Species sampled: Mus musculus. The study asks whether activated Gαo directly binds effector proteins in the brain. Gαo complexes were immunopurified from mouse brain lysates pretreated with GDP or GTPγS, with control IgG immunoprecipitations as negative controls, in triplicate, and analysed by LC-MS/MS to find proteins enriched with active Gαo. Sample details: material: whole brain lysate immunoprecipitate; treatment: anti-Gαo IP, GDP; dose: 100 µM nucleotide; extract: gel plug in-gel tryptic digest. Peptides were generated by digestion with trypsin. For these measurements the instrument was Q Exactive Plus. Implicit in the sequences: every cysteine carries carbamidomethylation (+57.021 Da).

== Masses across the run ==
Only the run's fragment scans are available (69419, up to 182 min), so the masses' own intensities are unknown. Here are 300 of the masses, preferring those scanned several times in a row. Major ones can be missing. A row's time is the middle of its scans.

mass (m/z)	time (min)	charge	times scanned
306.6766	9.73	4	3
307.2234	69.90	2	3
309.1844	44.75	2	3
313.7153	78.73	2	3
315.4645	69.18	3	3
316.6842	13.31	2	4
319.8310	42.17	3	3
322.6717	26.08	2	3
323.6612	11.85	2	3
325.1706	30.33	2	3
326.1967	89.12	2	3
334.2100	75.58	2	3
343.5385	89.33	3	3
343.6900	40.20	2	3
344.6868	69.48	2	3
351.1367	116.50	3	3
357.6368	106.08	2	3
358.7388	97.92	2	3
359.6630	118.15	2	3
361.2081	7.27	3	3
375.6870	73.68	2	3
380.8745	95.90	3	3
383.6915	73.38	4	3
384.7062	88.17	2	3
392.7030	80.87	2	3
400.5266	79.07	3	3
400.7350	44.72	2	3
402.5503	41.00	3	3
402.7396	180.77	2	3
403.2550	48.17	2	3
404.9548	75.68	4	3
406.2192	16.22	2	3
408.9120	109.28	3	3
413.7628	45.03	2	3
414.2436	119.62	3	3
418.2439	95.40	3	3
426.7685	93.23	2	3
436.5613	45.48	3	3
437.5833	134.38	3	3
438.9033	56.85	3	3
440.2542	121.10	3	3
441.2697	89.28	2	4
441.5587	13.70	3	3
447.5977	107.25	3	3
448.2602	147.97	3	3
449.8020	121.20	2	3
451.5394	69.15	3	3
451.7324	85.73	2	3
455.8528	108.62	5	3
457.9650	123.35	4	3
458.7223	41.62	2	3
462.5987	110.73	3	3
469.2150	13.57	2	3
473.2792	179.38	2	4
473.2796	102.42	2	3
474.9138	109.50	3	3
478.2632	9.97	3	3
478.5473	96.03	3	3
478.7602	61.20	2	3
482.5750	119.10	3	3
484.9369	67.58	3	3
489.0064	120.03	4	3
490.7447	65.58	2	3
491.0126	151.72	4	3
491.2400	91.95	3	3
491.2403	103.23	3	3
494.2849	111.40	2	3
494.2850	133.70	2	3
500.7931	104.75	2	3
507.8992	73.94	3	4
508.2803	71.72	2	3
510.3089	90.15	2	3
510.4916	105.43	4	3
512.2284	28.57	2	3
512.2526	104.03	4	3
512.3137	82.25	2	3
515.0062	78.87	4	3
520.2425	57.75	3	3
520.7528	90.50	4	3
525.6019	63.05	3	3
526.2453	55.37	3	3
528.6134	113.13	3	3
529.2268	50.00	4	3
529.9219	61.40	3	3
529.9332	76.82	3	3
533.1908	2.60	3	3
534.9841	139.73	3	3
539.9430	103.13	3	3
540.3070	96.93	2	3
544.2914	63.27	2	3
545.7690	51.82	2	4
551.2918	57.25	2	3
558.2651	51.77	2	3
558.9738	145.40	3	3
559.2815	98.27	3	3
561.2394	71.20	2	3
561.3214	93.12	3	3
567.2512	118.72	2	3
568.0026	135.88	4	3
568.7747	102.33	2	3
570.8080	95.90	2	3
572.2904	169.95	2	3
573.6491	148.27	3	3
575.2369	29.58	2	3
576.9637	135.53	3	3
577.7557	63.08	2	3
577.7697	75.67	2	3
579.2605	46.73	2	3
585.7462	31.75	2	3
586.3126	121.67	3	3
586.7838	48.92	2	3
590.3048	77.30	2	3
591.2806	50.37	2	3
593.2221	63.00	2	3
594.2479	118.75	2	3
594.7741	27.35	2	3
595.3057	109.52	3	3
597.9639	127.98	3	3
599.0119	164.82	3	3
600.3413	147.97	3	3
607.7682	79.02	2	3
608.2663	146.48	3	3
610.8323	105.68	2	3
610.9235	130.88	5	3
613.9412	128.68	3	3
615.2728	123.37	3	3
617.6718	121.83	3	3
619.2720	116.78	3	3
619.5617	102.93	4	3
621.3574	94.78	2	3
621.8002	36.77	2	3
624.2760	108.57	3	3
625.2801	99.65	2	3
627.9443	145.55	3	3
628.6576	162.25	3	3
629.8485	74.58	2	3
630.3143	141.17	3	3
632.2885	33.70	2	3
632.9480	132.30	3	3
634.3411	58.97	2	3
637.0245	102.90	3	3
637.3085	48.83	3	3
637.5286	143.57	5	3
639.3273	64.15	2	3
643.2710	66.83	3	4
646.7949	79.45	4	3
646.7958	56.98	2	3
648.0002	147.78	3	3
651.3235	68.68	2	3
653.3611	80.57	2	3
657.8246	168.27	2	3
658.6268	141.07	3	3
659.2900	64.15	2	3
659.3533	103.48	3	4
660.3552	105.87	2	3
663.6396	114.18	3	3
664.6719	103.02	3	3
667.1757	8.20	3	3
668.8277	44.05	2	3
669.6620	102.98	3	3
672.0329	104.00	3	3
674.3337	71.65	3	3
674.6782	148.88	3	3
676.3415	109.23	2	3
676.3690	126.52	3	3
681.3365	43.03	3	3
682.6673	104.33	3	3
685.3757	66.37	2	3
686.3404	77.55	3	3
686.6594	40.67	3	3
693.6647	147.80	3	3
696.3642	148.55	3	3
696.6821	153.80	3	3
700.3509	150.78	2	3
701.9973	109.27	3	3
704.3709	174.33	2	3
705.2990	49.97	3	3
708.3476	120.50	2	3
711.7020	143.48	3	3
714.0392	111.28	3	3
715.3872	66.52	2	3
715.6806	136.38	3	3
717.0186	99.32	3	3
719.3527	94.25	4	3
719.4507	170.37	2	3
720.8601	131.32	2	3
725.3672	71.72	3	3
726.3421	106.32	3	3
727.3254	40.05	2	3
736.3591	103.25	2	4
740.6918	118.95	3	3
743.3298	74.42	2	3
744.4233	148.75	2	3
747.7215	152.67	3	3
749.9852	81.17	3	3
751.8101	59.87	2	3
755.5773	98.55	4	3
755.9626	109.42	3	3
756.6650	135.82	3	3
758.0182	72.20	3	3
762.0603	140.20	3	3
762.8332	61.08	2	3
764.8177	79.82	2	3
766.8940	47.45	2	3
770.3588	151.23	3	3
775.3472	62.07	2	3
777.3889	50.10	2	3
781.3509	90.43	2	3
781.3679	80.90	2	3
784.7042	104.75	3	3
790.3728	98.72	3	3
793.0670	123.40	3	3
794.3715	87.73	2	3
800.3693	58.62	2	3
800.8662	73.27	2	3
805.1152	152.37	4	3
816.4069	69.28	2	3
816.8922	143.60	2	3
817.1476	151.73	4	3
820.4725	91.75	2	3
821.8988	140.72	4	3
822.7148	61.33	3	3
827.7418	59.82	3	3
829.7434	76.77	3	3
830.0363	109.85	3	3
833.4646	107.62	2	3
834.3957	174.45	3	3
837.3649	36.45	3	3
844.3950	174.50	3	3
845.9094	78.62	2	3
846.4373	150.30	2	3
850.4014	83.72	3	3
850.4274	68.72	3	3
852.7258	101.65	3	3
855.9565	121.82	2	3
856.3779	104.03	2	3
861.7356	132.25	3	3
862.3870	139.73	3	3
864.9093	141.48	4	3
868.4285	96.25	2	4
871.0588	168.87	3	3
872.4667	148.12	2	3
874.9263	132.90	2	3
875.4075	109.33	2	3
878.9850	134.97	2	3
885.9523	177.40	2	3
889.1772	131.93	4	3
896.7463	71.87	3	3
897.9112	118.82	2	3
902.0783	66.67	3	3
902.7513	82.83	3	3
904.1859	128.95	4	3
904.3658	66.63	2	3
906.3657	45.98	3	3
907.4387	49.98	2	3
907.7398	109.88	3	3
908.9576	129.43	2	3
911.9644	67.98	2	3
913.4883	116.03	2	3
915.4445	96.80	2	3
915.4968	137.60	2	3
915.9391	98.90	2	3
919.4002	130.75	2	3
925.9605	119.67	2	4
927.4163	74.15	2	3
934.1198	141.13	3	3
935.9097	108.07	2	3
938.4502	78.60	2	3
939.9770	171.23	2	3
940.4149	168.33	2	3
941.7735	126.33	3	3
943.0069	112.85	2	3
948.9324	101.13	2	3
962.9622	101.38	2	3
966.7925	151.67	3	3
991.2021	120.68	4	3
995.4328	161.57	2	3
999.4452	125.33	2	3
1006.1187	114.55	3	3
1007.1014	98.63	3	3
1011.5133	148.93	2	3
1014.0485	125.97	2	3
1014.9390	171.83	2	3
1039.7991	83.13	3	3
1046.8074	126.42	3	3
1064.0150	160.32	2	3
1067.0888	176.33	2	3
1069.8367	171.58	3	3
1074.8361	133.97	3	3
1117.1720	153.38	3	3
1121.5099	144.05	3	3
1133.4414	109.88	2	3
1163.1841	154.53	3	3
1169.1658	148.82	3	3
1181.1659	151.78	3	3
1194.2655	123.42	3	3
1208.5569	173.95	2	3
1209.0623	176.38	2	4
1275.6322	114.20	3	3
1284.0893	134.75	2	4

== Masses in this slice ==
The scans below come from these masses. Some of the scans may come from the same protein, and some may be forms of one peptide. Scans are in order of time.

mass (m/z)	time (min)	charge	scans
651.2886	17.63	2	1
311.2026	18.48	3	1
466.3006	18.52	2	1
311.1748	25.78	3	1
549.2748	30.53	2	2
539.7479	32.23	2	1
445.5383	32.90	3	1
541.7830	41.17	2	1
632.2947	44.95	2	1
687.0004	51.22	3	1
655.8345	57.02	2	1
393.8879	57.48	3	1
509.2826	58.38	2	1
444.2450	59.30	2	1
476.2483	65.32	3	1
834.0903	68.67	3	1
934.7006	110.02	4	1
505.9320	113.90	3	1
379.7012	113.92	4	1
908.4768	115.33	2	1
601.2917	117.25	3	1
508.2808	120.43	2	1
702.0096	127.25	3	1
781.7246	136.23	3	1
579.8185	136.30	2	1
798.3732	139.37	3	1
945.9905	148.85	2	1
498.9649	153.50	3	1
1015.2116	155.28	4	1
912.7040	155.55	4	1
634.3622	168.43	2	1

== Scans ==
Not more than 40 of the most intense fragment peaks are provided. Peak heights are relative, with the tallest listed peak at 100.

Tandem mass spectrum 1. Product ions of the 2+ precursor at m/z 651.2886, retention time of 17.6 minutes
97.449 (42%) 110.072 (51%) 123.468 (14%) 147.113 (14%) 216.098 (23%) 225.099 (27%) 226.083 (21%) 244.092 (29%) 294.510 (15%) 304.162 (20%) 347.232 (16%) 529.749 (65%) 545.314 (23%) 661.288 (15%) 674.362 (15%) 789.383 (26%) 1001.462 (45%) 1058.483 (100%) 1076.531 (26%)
Fragment assignments: y1 (147.11), a2 (216.10), b2-H2O (226.08), b2 (244.09), y9++ (529.75), y4 (545.31), y5 (674.36), y6 (789.38), y8 (1001.46), y9 (1058.48)
Best candidate: NEGPDDEQNRK 0.99
Protein: Palmdelphin (Palmd, Q9JHU2)

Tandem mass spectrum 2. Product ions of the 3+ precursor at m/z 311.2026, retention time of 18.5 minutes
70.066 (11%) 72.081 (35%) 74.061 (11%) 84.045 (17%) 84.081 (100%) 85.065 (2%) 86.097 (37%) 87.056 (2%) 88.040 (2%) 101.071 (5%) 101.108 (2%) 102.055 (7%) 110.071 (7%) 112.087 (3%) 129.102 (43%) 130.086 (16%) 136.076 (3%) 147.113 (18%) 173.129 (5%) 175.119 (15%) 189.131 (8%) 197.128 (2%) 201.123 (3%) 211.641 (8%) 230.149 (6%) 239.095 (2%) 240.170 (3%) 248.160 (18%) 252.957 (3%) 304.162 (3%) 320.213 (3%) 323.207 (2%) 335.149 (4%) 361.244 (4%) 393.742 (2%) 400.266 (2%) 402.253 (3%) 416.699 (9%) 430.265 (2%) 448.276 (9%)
Fragment assignments: imm V (72.08), y1++ (74.06), imm Q-NH3 (84.05), imm K-NH3 (84.08), imm L/I (86.10), imm Q (101.07), a1 (101.11), b2++ (129.10), y1-NH3 (130.09), y1 (147.11), internal-SL-CO (173.13), internal-SL (201.12), y2-H2O (230.15), b2-NH3 (240.17), y2 (248.16), y3 (361.24), y7-NH3++ (393.74), y7++ (402.25), y4-H2O (430.27), y4 (448.28)
Best candidate: KKVQSLTK 0.99
Protein: Excitatory amino acid transporter 1 (Slc1a3, P56564)

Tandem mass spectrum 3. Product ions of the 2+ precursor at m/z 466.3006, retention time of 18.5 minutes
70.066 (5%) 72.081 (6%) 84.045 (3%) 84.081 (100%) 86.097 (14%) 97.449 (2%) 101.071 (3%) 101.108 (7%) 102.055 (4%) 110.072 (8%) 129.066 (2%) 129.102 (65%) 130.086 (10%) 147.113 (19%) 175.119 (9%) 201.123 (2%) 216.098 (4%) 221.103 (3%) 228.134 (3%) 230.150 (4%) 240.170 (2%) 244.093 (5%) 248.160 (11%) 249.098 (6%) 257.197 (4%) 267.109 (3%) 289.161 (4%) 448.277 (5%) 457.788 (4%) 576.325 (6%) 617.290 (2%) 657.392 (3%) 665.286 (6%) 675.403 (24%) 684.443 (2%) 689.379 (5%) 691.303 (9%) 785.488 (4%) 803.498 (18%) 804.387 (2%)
The same neutral mass as scan 2, at another charge and at about the same time. The peaks in common include that scan's y1, y2 and y4.
Fragment assignments: imm V (72.08), imm Q-NH3 (84.05), imm K-NH3 (84.08), imm L/I (86.10), imm Q (101.07), a1 (101.11), y1-H2O (129.10), y1-NH3 (130.09), y1 (147.11), y2-H2O (230.15), b2-NH3 (240.17), y2 (248.16), b2 (257.20), y4 (448.28), parent-NH3++ (457.79), y6-H2O (657.39), y6 (675.40), b6 (684.44), b7 (785.49), y7 (803.50)
Best candidate: KKVQSLTK 0.99
Protein: Excitatory amino acid transporter 1 (Slc1a3, P56564)

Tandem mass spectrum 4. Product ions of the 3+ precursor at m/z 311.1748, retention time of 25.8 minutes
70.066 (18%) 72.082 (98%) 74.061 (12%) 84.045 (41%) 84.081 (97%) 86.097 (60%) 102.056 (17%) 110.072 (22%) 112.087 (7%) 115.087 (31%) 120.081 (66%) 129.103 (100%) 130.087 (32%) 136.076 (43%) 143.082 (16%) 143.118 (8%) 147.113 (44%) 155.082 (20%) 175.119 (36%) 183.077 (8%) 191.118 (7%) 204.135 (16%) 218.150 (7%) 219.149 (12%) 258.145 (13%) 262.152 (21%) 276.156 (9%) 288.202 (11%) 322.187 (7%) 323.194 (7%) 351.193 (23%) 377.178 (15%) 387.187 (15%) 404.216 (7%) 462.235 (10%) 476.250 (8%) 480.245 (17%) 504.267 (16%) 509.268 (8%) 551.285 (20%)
Fragment assignments: imm V (72.08), y1++ (74.06), imm E-H2O (84.05), imm K-NH3 (84.08), a1 (102.06), y1-H2O (129.10), y1-NH3 (130.09), y1 (147.11), b2-H2O (183.08), y2-H2O (258.15), y2 (276.16), y3-H2O (387.19), y4 (504.27)
Best candidate: EAVKVEEK 0.90
Protein: Protein 4.1 (Epb41, P48193)

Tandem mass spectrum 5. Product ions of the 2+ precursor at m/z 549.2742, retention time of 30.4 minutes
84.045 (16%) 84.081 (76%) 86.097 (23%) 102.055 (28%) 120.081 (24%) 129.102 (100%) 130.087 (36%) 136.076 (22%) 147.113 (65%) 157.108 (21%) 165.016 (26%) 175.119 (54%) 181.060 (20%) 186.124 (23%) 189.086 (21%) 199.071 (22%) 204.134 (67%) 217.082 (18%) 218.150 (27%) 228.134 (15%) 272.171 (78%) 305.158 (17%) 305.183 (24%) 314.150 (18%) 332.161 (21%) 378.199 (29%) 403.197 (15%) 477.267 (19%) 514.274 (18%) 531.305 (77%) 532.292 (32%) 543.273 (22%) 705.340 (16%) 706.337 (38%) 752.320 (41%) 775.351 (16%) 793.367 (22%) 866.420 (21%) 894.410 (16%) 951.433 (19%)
Fragment assignments: imm K-NH3 (84.08), y1-H2O (129.10), y1-NH3 (130.09), imm Y (136.08), y1 (147.11), y2-H2O (186.12), y2 (204.13), y3 (305.18), b5 (543.27), b6 (706.34), b7-H2O (775.35), b7 (793.37), a8 (866.42), b8 (894.41), b9 (951.43)
Best candidate: RPASMYSTGK 0.99
Protein: Tripartite motif-containing protein 2 (Trim2, Q9ESN6)

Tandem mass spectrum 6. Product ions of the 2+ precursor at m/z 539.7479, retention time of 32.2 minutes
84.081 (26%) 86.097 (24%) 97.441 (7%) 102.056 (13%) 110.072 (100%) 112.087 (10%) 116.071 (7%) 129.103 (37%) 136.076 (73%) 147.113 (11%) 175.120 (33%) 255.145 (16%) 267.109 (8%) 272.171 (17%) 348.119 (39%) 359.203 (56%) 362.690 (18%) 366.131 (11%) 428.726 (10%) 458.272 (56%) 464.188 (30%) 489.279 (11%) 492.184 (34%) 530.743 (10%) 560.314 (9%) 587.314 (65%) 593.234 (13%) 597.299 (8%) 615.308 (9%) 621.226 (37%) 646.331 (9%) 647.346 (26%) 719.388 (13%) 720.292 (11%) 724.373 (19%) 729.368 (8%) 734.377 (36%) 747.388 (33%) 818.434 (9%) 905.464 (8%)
Fragment assignments: imm E (102.06), imm H (110.07), imm R-NH3 (112.09), y1 (175.12), y2-NH3 (255.15), internal-EH (267.11), y2 (272.17), y3 (359.20), y6++ (362.69), y4 (458.27), a4 (464.19), b4 (492.18), parent-H2O++ (530.74), y5 (587.31), a5 (593.23), b5 (621.23), b6 (720.29), y6 (724.37)
Best candidate: [Gln->pyro-Glu]-QNEHEVSPR 0.99
Protein: Palmdelphin (Palmd, Q9JHU2)

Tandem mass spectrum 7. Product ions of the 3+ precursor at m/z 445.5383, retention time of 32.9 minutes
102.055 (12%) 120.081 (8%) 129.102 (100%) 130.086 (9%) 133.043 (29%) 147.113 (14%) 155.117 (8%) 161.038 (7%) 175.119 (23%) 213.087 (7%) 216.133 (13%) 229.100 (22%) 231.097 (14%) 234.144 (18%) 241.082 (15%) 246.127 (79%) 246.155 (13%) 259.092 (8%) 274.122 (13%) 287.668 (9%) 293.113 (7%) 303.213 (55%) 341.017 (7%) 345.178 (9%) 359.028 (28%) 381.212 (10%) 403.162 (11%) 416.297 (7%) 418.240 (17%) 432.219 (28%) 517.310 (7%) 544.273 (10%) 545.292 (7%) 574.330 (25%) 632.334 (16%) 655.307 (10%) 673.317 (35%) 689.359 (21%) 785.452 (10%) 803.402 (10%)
Fragment assignments: imm E (102.06), a1 (133.04), y1 (175.12), internal-EE-CO (231.10), internal-EE-H2O (241.08), a2 (246.13), internal-EE (259.09), b2 (274.12), y5++ (287.67), y2 (303.21), y6++ (345.18), b3 (403.16), y3 (418.24), y4 (517.31), y5 (574.33), y6 (689.36), y7 (803.40)
Best candidate: CLEENN[Deamidated]GVDKR 0.75; alternatively CIEENN[Deamidated]GVDKR 0.20
The sequence fits with Ile and with Leu.
Protein: Excitatory amino acid transporter 1 (Slc1a3, P56564) (or a close relative)

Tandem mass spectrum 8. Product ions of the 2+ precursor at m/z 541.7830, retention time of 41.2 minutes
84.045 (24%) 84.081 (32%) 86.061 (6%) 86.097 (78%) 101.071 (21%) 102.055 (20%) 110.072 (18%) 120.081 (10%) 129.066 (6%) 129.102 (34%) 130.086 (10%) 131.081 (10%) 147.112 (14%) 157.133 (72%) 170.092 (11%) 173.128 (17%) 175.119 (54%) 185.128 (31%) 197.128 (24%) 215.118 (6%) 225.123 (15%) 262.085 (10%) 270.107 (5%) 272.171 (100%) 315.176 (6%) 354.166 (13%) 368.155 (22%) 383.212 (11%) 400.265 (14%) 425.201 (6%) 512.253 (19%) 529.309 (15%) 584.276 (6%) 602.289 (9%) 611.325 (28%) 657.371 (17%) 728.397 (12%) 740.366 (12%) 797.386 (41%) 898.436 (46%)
Fragment assignments: imm E-H2O (84.05), imm L/I (86.10), imm E (102.06), imm H (110.07), a2 (157.13), y1 (175.12), b2 (185.13), y3 (383.21), y4 (512.25), y5 (611.33), y6 (740.37), y7 (797.39), y8 (898.44)
Best candidate: ALTGEVEAHR 0.99
Protein: Spectrin beta chain (Sptbn4, E9PX29)

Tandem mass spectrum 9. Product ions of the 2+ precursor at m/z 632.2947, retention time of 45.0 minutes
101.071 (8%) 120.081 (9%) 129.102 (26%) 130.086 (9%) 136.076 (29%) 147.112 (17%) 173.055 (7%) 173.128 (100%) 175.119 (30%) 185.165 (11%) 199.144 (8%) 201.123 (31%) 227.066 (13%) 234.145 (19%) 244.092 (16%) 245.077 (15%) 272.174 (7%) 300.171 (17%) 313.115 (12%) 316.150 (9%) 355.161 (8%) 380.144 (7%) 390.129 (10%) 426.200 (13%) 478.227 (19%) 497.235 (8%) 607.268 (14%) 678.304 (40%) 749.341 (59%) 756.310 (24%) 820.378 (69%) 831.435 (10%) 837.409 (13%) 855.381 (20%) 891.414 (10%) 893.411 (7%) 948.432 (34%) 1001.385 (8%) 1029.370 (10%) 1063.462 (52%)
Fragment assignments: internal-DG (173.06), a2 (173.13), y1 (175.12), b2 (201.12), internal-DGA (244.09), b3 (316.15), b4-H2O (355.16), b5-H2O (426.20), y4 (478.23), b6-H2O (497.24), y5 (607.27), y6 (678.30), y7 (749.34), y8 (820.38), b10-H2O (855.38), y9 (891.41), y10 (948.43), y11 (1063.46)
Best candidate: SLDGAAAAESTDR 0.99
Protein: Protein 4.1 (Epb41, P48193)

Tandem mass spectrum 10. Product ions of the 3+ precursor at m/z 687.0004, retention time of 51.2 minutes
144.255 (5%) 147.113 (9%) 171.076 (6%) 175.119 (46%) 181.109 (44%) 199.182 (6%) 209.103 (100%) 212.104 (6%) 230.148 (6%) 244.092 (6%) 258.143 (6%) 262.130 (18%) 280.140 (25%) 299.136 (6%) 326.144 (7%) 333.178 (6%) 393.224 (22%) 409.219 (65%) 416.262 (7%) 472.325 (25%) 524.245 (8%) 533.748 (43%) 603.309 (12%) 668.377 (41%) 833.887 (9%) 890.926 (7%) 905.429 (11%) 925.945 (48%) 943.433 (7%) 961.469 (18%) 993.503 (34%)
Fragment assignments: y1 (175.12), a2 (181.11), b2 (209.10), internal-KE-CO (230.15), internal-DQ (244.09), internal-KE (258.14), b3-H2O (262.13), b3 (280.14), b4 (393.22), y3 (409.22), y4 (524.25), y8++ (533.75), y13++ (833.89), y15++ (925.95), y16++ (961.47), b9 (993.50)
Best candidate: HAALKEEVDQREEDYAR 0.99
Protein: Spectrin beta chain (Sptbn4, E9PX29)

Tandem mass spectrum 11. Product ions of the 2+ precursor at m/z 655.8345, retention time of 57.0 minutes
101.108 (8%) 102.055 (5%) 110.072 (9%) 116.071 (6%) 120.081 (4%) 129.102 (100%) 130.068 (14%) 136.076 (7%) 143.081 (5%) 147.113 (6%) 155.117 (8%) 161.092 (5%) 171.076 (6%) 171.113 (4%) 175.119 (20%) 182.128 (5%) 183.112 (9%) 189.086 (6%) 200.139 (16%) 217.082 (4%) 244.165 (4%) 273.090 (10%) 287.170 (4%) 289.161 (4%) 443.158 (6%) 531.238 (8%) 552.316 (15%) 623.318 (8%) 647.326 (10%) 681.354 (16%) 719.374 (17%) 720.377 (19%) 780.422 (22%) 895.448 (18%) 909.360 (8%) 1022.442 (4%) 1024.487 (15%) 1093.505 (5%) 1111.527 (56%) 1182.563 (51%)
Fragment assignments: a1 (101.11), imm E (102.06), imm Y (136.08), y1 (175.12), b2-H2O (182.13), b2-NH3 (183.11), internal-SE-CO (189.09), b2 (200.14), internal-SE (217.08), b3 (287.17), b5 (531.24), y4 (552.32), y5 (681.35), y6 (780.42), y7 (895.45), y8 (1024.49), y9-H2O (1093.51), y9 (1111.53), y10 (1182.56)
Best candidate: KASEDVEYTLR 0.99
Protein: Proton myo-inositol cotransporter (Slc2a13, Q3UHK1)

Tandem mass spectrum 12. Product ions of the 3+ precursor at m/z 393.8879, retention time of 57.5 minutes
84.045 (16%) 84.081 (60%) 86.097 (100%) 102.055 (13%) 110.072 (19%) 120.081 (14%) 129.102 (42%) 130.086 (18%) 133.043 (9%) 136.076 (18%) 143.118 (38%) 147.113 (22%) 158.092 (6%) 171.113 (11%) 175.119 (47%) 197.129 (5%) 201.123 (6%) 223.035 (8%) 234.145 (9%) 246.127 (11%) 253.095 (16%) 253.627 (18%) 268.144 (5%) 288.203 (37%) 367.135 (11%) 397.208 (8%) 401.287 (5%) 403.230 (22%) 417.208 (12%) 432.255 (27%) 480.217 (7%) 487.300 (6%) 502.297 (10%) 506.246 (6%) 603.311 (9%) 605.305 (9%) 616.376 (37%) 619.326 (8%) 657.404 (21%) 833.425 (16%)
Fragment assignments: imm K-NH3 (84.08), imm L/I (86.10), imm H (110.07), y1-H2O (129.10), y1-NH3 (130.09), y1 (147.11), y2 (234.15), b4++ (253.63), b4 (506.25), b5 (619.33), b7 (833.43)
Best candidate: HRPDLVDLSK 0.99
Protein: Spectrin beta chain (Sptbn4, E9PX29)

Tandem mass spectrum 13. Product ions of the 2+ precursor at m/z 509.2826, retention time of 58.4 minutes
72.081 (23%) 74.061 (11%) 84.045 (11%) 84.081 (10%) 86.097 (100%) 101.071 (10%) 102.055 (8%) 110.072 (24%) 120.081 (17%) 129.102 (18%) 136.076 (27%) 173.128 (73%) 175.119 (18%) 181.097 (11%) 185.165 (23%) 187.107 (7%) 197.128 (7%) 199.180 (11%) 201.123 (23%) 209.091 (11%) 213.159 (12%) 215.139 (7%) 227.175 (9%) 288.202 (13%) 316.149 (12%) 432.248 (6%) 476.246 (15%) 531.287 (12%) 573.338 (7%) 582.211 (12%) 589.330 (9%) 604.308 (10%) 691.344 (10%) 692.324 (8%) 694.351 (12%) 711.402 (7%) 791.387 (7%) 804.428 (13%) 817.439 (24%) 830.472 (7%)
Fragment assignments: imm V (72.08), a1 (74.06), imm Q-NH3 (84.05), imm K-NH3 (84.08), imm L/I (86.10), imm Q (101.07), y1-H2O (129.10), a2 (173.13), internal-LI-CO (199.18), b2 (201.12), internal-LI (227.18), b3 (316.15), y4 (476.25), y5 (589.33), y7 (817.44)
Best candidate: TVDLISNQK 0.99
Protein: Spectrin beta chain (Sptbn4, E9PX29)

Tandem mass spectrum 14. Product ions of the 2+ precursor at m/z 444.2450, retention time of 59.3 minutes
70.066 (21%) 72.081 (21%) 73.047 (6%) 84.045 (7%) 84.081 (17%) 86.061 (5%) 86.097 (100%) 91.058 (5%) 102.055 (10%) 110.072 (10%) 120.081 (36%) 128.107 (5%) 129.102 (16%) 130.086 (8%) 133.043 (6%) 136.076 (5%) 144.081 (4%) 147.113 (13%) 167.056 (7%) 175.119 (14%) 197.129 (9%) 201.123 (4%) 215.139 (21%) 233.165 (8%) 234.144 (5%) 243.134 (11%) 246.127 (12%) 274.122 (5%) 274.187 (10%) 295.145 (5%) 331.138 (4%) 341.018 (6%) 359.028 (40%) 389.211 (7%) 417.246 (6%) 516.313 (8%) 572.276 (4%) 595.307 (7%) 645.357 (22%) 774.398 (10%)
Fragment assignments: imm V (72.08), imm E-H2O (84.05), imm L/I (86.10), imm E (102.06), y1 (175.12), a2 (215.14), b2 (243.13), y3 (417.25), y4 (516.31), y5 (645.36), y6 (774.40)
Best candidate: LEEVLER 0.98
Protein: Spectrin beta chain (Sptbn4, E9PX29) (or a close relative)

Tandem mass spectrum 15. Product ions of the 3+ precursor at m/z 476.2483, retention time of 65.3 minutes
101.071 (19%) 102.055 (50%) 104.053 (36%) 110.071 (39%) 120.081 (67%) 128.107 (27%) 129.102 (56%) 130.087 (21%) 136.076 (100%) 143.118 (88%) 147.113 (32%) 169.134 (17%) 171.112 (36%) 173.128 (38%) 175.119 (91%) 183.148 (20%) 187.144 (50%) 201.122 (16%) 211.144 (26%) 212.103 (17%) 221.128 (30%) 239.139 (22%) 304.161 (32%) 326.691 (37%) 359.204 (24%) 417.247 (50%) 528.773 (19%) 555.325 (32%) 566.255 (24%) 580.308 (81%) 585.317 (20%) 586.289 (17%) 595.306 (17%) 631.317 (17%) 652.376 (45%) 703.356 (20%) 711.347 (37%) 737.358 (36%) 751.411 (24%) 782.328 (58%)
Fragment assignments: a1 (101.07), imm E (102.06), y1 (175.12), y9++ (528.77), y10++ (585.32)
Best candidate: QELADRAEELPR 0.90
Protein: Spectrin beta chain (Sptbn4, E9PX29)

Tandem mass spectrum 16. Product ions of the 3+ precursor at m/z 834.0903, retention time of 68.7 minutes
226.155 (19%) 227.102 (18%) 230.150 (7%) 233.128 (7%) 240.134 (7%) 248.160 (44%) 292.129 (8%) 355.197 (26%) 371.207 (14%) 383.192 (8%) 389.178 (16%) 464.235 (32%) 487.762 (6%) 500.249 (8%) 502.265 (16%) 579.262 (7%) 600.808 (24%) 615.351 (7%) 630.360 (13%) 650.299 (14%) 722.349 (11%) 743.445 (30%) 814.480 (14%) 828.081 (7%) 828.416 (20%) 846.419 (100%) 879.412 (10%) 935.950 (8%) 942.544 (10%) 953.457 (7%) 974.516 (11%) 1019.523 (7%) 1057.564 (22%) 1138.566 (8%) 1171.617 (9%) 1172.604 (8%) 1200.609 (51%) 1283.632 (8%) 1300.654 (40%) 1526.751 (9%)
Fragment assignments: b2 (226.16), internal-EP (227.10), y2-H2O (230.15), y2 (248.16), internal-YQ (292.13), internal-PEK (355.20), b3-H2O (371.21), internal-PVAD (383.19), internal-PYQ (389.18), y4 (464.24), y9++ (487.76), b4-NH3 (500.25), internal-PYQL (502.27), y5 (579.26), y11++ (600.81), internal-PYQLI (615.35), b5 (630.36), y6 (650.30), y13++ (722.35), b6 (743.45), b7 (814.48), parent-H2O+++ (828.08), parent-NH3+++ (828.42), y8 (846.42), y16++ (879.41), y17++ (935.95), b8 (942.54), y9 (974.52), b9 (1057.56), b10 (1171.62), y11 (1200.61), b11-NH3 (1283.63), b11 (1300.65), b13 (1526.75)
Best candidate: KPYQLIAQDNEPEKPVADSETK 0.99
Protein: Excitatory amino acid transporter 1 (Slc1a3, P56564)

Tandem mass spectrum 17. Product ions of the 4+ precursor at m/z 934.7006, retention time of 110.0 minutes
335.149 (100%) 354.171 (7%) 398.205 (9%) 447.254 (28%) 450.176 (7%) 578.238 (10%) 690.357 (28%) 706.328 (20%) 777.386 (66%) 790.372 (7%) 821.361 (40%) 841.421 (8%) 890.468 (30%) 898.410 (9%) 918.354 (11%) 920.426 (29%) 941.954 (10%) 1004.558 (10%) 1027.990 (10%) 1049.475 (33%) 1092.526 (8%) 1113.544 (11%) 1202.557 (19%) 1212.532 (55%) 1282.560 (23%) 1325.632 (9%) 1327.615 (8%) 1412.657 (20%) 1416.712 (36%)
Fragment assignments: y2 (335.15), y3 (450.18), y4 (578.24), y5 (706.33), b14++ (777.39), y6 (821.36), b15++ (841.42), y7 (920.43), b17++ (941.95), y17++ (1027.99), y8 (1049.48), b11 (1202.56), y9 (1212.53), y10 (1325.63), y11 (1412.66), b13 (1416.71)
Best candidate: ATTEDRNTALETLHQNSITQVSIYEVDKQDCR 0.90
Protein: Actin-related protein 2/3 complex subunit 1A (Arpc1a, Q9R0Q6)

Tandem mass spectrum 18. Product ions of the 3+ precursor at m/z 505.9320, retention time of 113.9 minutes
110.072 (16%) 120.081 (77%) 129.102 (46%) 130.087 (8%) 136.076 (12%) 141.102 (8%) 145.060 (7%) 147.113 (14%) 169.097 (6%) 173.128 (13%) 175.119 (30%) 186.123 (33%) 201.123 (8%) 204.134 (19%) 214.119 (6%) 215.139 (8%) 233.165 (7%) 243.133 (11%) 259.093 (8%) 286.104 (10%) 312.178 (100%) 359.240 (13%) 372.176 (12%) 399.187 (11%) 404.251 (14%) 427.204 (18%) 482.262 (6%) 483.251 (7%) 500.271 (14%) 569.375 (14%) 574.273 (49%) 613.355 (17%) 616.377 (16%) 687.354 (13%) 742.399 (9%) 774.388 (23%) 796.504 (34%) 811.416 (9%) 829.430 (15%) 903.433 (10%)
Fragment assignments: imm H (110.07), imm F (120.08), internal-SL-CO (173.13), y1 (175.12), internal-SL (201.12), internal-LE-CO (215.14), internal-LE (243.13), internal-EE (259.09), y2 (312.18), internal-LEE (372.18), y3 (427.20), b4-H2O (482.26), b4 (500.27), y4 (574.27), b5 (613.36), y5 (687.35), b6 (742.40), y6 (774.39), b7-H2O (811.42), b7 (829.43), y7 (903.43)
Best candidate: KLEEIESLFDHR 0.99
Protein: Proton myo-inositol cotransporter (Slc2a13, Q3UHK1)

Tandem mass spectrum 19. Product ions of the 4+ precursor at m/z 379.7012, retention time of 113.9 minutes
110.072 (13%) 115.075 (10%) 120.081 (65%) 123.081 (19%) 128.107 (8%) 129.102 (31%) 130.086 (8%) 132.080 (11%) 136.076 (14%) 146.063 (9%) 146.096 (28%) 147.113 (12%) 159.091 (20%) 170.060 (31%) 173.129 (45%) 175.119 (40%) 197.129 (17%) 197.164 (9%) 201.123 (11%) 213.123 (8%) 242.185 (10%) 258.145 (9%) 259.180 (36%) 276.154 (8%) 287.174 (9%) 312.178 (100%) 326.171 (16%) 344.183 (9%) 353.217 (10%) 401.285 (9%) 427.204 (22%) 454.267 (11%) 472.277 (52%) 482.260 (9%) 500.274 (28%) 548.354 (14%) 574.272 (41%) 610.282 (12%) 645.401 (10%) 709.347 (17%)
Same neutral mass as scan 18, in a different charge state and at about the same time. The peaks in common include that scan's b4, y1, y2, y3 and y4.
Fragment assignments: imm H (110.07), imm F (120.08), internal-SL-CO (173.13), y1 (175.12), internal-SL (201.12), b2 (242.19), y2 (312.18), y5++ (344.18), b3-H2O (353.22), y3 (427.20), a4 (472.28), b4-H2O (482.26), b4 (500.27), y4 (574.27)
Best candidate: KLEEIESLFDHR 0.99
Protein: Proton myo-inositol cotransporter (Slc2a13, Q3UHK1)

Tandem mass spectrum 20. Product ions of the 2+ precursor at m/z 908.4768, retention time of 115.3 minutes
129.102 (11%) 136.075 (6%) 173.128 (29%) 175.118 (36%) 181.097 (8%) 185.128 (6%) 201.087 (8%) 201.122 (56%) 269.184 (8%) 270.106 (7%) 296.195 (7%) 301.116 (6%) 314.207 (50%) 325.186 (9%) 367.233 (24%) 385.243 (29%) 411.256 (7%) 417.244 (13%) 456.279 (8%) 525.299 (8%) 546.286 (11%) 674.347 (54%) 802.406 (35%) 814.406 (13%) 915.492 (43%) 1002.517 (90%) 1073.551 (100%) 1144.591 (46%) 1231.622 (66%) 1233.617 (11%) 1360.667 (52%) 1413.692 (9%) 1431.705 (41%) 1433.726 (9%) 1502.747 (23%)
Fragment assignments: a2 (173.13), y1 (175.12), internal-LA (185.13), internal-AE (201.09), b2 (201.12), b3-H2O (296.20), b3 (314.21), b4-H2O (367.23), b4 (385.24), y3 (417.24), b5 (456.28), y4 (546.29), y6 (674.35), y7 (802.41), y8 (915.49), y9 (1002.52), y10 (1073.55), y11 (1144.59), y12 (1231.62), y13 (1360.67), y14-H2O (1413.69), y14 (1431.71), y15 (1502.75)
Best candidate: SLLAAESAASLQGAELER 0.99
Protein: Proton myo-inositol cotransporter (Slc2a13, Q3UHK1)

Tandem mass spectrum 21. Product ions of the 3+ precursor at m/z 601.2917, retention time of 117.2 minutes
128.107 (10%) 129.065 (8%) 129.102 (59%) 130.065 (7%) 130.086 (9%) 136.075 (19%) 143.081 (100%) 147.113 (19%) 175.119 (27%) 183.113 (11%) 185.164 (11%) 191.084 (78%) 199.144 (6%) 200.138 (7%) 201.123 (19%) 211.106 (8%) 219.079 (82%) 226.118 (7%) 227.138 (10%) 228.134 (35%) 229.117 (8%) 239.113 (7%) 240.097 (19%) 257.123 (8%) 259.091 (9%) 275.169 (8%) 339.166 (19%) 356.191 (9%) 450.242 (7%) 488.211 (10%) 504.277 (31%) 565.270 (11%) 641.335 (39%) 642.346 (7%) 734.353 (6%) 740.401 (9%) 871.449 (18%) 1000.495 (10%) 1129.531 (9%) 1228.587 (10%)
Fragment assignments: y1-H2O (129.10), y1-NH3 (130.09), y1 (147.11), a2 (191.08), internal-VQ-CO (200.14), internal-VE-CO (201.12), internal-VE-H2O (211.11), b2 (219.08), internal-VQ (228.13), internal-VE (229.12), internal-HT (239.11), internal-QQ (257.12), internal-EE (259.09), y2 (275.17), internal-VQQ (356.19), y4 (504.28), y9++ (565.27), y5 (641.34), y12-NH3++ (734.35), y6 (740.40), y7 (871.45), y8 (1000.50), y9 (1129.53), y10 (1228.59)
Best candidate: SMVQQVEEMVHTQQK 0.99
Protein: Palmdelphin (Palmd, Q9JHU2)

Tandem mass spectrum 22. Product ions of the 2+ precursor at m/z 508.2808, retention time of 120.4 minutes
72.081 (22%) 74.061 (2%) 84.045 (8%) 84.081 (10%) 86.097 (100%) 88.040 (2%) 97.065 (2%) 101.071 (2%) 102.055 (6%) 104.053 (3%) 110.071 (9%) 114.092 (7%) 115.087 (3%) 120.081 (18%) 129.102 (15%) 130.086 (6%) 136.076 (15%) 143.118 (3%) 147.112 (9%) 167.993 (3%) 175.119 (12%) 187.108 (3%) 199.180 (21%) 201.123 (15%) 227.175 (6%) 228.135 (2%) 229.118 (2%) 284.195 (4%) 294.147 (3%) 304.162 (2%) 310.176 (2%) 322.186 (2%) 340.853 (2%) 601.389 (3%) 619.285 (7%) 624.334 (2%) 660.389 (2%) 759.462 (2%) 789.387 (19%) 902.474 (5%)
Fragment assignments: imm E-H2O (84.05), imm L/I (86.10), imm E (102.06), y1 (175.12), a2 (199.18), b2 (227.18), b3 (284.20), y2 (304.16), y4 (619.29), y6 (789.39), y7 (902.47)
Best candidate: LLGLWEER 0.99
Protein: Spectrin beta chain (Sptbn4, E9PX29)

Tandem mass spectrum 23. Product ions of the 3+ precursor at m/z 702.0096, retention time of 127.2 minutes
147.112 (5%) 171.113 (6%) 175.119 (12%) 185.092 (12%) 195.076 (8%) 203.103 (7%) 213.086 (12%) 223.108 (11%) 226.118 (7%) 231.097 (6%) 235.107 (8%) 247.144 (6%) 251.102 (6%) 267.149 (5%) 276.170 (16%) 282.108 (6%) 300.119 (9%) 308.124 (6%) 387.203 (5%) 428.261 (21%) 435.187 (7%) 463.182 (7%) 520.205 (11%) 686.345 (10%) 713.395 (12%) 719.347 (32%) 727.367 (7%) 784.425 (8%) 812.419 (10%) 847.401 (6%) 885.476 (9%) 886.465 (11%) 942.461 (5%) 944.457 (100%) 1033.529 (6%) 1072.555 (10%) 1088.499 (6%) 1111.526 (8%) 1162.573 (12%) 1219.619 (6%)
Fragment assignments: internal-GL (171.11), y1 (175.12), a2 (203.10), b2-H2O (213.09), internal-SY-CO (223.11), y3++ (226.12), b2 (231.10), internal-SF (235.11), internal-SY (251.10), internal-FK (276.17), b3-H2O (300.12), internal-SYG (308.12), b4-H2O (463.18), b5-H2O (520.21), y6 (719.35), y12++ (727.37), y14++ (812.42), y7 (847.40), y8 (944.46), y9 (1072.56), y10 (1219.62)
Best candidate: ETSYGLSFFKPQPGNFER 0.99
Protein: Sorting and assembly machinery component 50 homolog (Samm50, Q8BGH2)

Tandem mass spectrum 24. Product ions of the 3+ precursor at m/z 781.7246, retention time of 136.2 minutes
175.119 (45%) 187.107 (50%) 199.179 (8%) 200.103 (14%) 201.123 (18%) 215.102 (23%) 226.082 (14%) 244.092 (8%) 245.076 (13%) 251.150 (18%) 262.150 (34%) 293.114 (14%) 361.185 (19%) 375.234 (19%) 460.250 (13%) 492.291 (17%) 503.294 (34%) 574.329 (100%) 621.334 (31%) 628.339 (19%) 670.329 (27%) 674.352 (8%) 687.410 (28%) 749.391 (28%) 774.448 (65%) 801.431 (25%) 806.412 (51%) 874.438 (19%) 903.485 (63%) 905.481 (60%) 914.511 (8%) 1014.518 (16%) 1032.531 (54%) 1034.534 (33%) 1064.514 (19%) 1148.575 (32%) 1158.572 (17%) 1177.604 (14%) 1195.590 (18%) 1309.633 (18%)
Fragment assignments: y1 (175.12), internal-AQ (200.10), internal-SI (201.12), internal-EN-H2O (226.08), internal-EN (244.09), b2 (251.15), y2 (262.15), internal-YE (293.11), y3 (375.23), b4 (492.29), y4 (503.29), y5 (574.33), b5 (621.33), y6 (687.41), b6 (749.39), y7 (774.45), b7 (806.41), y8 (903.49), b8 (905.48), y9-H2O (1014.52), y9 (1032.53), b9 (1034.53), b10 (1148.58), y10 (1195.59), y11 (1309.63)
Best candidate: HLQLEQGVENYEESIAQLSR 0.99
Protein: Spectrin beta chain (Sptbn4, E9PX29)

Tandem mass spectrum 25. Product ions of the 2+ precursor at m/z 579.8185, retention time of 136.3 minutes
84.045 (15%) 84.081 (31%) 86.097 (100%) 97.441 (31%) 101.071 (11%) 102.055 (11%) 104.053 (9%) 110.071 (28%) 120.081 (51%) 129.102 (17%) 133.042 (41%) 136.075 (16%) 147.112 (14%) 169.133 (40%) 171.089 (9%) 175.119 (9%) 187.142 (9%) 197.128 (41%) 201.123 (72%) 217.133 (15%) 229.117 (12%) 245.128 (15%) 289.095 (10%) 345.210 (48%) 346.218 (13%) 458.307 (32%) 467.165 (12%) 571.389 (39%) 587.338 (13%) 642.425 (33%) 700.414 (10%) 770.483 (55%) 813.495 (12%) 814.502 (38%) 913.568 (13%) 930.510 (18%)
Fragment assignments: imm Q-NH3 (84.05), imm L/I (86.10), imm Q (101.07), imm C(cam) (133.04), y1 (175.12), a2 (201.12), b2 (229.12), y4 (458.31), y5 (571.39), y6 (642.43), y7 (770.48), y8 (930.51)
Best candidate: DLCQALAVLR 0.99
Protein: Spectrin beta chain (Sptbn4, E9PX29)

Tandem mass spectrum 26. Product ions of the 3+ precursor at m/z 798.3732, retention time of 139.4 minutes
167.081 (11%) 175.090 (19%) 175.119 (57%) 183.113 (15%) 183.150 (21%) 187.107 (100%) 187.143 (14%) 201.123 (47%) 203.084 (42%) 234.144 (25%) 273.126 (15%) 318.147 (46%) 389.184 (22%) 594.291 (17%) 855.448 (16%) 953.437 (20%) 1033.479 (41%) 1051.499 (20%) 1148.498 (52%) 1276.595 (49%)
Fragment assignments: internal-MA-CO (175.09), internal-VT-H2O (183.11), b2 (187.11), internal-VT (201.12), internal-MA (203.08), y2 (234.14), b3 (318.15), b4 (389.18), y5 (594.29), y16++ (953.44), y8 (1033.48), y9 (1148.50), y10 (1276.60)
Best candidate: SVMAVTADDNLKDYFECSLSK 0.90
Protein: Phosphodiesterase (Pde4b, B1AWC9)

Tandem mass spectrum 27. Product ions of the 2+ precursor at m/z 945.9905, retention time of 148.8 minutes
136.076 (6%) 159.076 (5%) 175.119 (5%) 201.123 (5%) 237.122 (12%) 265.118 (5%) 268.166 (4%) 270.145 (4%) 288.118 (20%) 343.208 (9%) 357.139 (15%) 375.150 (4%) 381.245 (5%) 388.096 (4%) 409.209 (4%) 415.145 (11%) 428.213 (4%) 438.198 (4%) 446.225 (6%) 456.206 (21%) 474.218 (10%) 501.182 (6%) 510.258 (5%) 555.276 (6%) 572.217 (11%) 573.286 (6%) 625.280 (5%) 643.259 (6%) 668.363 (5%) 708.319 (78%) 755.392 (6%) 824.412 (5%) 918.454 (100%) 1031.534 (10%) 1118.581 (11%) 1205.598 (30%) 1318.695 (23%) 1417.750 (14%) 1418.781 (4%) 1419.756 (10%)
Fragment assignments: b2 (159.08), internal-LS (201.12), b3 (288.12), b4-H2O (357.14), b4 (375.15), y3 (409.21), internal-PSDD (415.15), a5 (446.23), b5-H2O (456.21), b5 (474.22), internal-PLPSD (510.26), b6-H2O (555.28), b6 (573.29), internal-PLPSDD (625.28), b7-H2O (668.36), y6 (708.32), b8-H2O (755.39), y8 (918.45), y9 (1031.53), y11 (1205.60), y12 (1318.70), y13 (1417.75)
Best candidate: TGESVVLSSIPLPSDDFK 0.99
Protein: Palmdelphin (Palmd, Q9JHU2)

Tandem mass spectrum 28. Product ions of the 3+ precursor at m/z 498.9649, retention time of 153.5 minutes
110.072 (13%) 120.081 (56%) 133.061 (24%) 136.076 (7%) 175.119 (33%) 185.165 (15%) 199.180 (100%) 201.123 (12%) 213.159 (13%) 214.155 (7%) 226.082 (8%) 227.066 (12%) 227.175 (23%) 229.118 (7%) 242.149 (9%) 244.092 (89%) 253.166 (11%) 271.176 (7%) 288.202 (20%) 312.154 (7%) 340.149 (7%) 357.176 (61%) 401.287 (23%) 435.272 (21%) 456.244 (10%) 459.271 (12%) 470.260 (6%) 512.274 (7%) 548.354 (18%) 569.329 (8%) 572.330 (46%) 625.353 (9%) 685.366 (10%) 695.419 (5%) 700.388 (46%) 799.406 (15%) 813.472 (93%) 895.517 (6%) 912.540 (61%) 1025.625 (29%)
Fragment assignments: imm H (110.07), imm F (120.08), y1 (175.12), internal-LV-CO (185.17), a2 (199.18), internal-LD-CO (201.12), internal-LV (213.16), internal-QL-CO (214.16), b2 (227.18), internal-LD (229.12), internal-QL (242.15), internal-DQ (244.09), y2-NH3 (271.18), y2 (288.20), internal-LDQ (357.18), y3 (435.27), internal-DQLV (456.24), b4 (470.26), y4 (572.33), y5 (700.39), y6 (813.47), y7-NH3 (895.52), y7 (912.54), y8 (1025.63)
Best candidate: LLDQLVLQHFLR 0.99
Protein: Spectrin beta chain (Sptbn4, E9PX29)

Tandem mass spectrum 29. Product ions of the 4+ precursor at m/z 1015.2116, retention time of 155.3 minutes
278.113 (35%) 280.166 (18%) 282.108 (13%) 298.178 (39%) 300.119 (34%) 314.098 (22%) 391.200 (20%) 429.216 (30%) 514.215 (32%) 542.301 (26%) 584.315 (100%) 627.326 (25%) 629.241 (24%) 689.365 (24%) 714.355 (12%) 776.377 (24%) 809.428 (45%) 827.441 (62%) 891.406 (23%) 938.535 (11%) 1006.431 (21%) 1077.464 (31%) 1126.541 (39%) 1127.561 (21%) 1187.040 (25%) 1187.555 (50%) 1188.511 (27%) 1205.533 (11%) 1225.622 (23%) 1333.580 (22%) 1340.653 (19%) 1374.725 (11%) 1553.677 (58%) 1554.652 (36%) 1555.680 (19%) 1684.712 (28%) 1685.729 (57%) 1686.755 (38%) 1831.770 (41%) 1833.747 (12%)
Fragment assignments: b2 (278.11), internal-SLP-H2O (280.17), internal-PSD-H2O (282.11), internal-SLP (298.18), internal-PSD (300.12), b3 (391.20), internal-PVTM (429.22), internal-PSDVD (514.22), internal-PVTMI (542.30), b5 (627.33), internal-PSDVDD (629.24), internal-PVTMIF (689.37), b6 (714.36), y6 (776.38), b7-H2O (809.43), b7 (827.44), y7 (891.41), y8 (1006.43), y9 (1077.46), b10 (1126.54), y20++ (1187.04), b21++ (1187.56), y10-NH3 (1188.51), y10 (1205.53), b11 (1225.62), y11 (1333.58), b12 (1340.65), y13 (1553.68), y14 (1684.71), y15 (1831.77)
Best candidate: YNIVHSLPSDVDDTEPVTMIFMGYQQADDNEEEKK 0.99
Protein: Palmdelphin (Palmd, Q9JHU2)

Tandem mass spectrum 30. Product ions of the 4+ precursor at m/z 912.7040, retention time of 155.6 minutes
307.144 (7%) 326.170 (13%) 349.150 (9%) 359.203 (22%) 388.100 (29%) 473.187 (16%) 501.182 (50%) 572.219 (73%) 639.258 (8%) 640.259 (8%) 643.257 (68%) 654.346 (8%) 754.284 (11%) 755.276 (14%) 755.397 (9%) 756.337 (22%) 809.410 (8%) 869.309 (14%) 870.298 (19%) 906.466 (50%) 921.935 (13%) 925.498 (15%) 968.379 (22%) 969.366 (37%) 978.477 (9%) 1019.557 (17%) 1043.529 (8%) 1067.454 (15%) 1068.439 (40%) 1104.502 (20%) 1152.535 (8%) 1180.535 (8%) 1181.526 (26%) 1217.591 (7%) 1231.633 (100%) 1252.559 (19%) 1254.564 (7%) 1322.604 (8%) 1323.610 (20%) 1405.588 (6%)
Fragment assignments: internal-IPD (326.17), internal-YAN (349.15), y3 (359.20), y7 (809.41), y8 (906.47), b16++ (921.94), b17++ (978.48), y9 (1019.56), b9 (1043.53), b20++ (1152.54), y11 (1231.63)
Best candidate: SVKVEKEENPEESIEDIYANIPDLPSSYIPSR 0.90
Protein: Palmdelphin (Palmd, Q9JHU2)

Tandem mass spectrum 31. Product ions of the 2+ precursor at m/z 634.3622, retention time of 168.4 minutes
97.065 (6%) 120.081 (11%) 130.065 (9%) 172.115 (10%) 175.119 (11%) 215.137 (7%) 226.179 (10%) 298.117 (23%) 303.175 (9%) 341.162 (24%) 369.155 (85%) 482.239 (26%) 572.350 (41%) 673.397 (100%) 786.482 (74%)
Fragment assignments: y1 (175.12), internal-LT (215.14), b2 (298.12), y3 (303.18), a3 (341.16), b3 (369.16), b4 (482.24), y6 (572.35), y7 (673.40), y8 (786.48)
Best candidate: [Gln->pyro-Glu]-QWALLTGLVGAR 0.99
Protein: Spectrin beta chain (Sptbn4, E9PX29)

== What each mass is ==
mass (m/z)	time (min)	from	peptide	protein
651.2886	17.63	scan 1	NEGPDDEQNRK	Palmd
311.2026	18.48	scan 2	KKVQSLTK	Slc1a3
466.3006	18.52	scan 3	KKVQSLTK	Slc1a3
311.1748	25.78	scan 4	EAVKVEEK	Epb41
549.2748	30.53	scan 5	RPASMYSTGK	Trim2
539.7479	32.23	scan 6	[Gln->pyro-Glu]-QNEHEVSPR	Palmd
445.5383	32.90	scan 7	CLEENN[Deamidated]GVDKR (I or L uncertain)	Slc1a3 (or a close relative)
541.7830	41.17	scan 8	ALTGEVEAHR	Sptbn4
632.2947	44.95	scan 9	SLDGAAAAESTDR	Epb41
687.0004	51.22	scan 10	HAALKEEVDQREEDYAR	Sptbn4
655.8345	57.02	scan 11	KASEDVEYTLR	Slc2a13
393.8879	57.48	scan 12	HRPDLVDLSK	Sptbn4
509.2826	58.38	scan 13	TVDLISNQK	Sptbn4
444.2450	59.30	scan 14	LEEVLER	Sptbn4 (or a close relative)
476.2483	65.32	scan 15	QELADRAEELPR	Sptbn4
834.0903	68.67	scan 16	KPYQLIAQDNEPEKPVADSETK	Slc1a3
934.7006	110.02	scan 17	ATTEDRNTALETLHQNSITQVSIYEVDKQDCR	Arpc1a
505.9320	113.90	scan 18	KLEEIESLFDHR	Slc2a13
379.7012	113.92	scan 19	KLEEIESLFDHR	Slc2a13
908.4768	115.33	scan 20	SLLAAESAASLQGAELER	Slc2a13
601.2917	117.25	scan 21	SMVQQVEEMVHTQQK	Palmd
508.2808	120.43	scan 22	LLGLWEER	Sptbn4
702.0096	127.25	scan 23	ETSYGLSFFKPQPGNFER	Samm50
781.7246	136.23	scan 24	HLQLEQGVENYEESIAQLSR	Sptbn4
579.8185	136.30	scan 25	DLCQALAVLR	Sptbn4
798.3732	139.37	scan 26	SVMAVTADDNLKDYFECSLSK	Pde4b
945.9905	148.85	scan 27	TGESVVLSSIPLPSDDFK	Palmd
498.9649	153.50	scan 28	LLDQLVLQHFLR	Sptbn4
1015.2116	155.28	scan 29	YNIVHSLPSDVDDTEPVTMIFMGYQQADDNEEEKK	Palmd
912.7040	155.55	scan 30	SVKVEKEENPEESIEDIYANIPDLPSSYIPSR	Palmd
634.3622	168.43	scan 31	[Gln->pyro-Glu]-QWALLTGLVGAR	Sptbn4

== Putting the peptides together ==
- Scans 1, 6, 21, 27, 29 and 30: 6 peptides of Palmdelphin (Palmd, Q9JHU2). These scans cover residues 123-154, 160-170, 185-202, 331-345, 358-366 and 397-431 of its 551 residues.
- Scans 2, 3, 7 and 16: 3 peptides of Excitatory amino acid transporter 1 (Slc1a3, P56564). These scans cover residues 31-38, 375-385 and 521-542 of its 543 residues. 1 of the peptides could also come from a close relative.
- Scans 4 and 9: 2 peptides of Protein 4.1 (Epb41, P48193). These scans cover residues 543-555 and 584-591 of its 858 residues.
- Scans 8, 10, 12, 13, 14, 15, 22, 24, 25, 28 and 31: 11 peptides of Spectrin beta chain (Sptbn4, E9PX29). These scans cover residues 223-232, 329-337, 517-528, 813-822, 1128-1144, 1180-1187, 1203-1212, 1297-1308, 1567-1573, 1659-1678 and 2230-2241 of its 2561 residues. 1 of the peptides could also come from a close relative.
- Scans 11, 18, 19 and 20: 3 peptides of Proton myo-inositol cotransporter (Slc2a13, Q3UHK1). These scans cover residues 4-14, 38-55 and 590-601 of its 637 residues.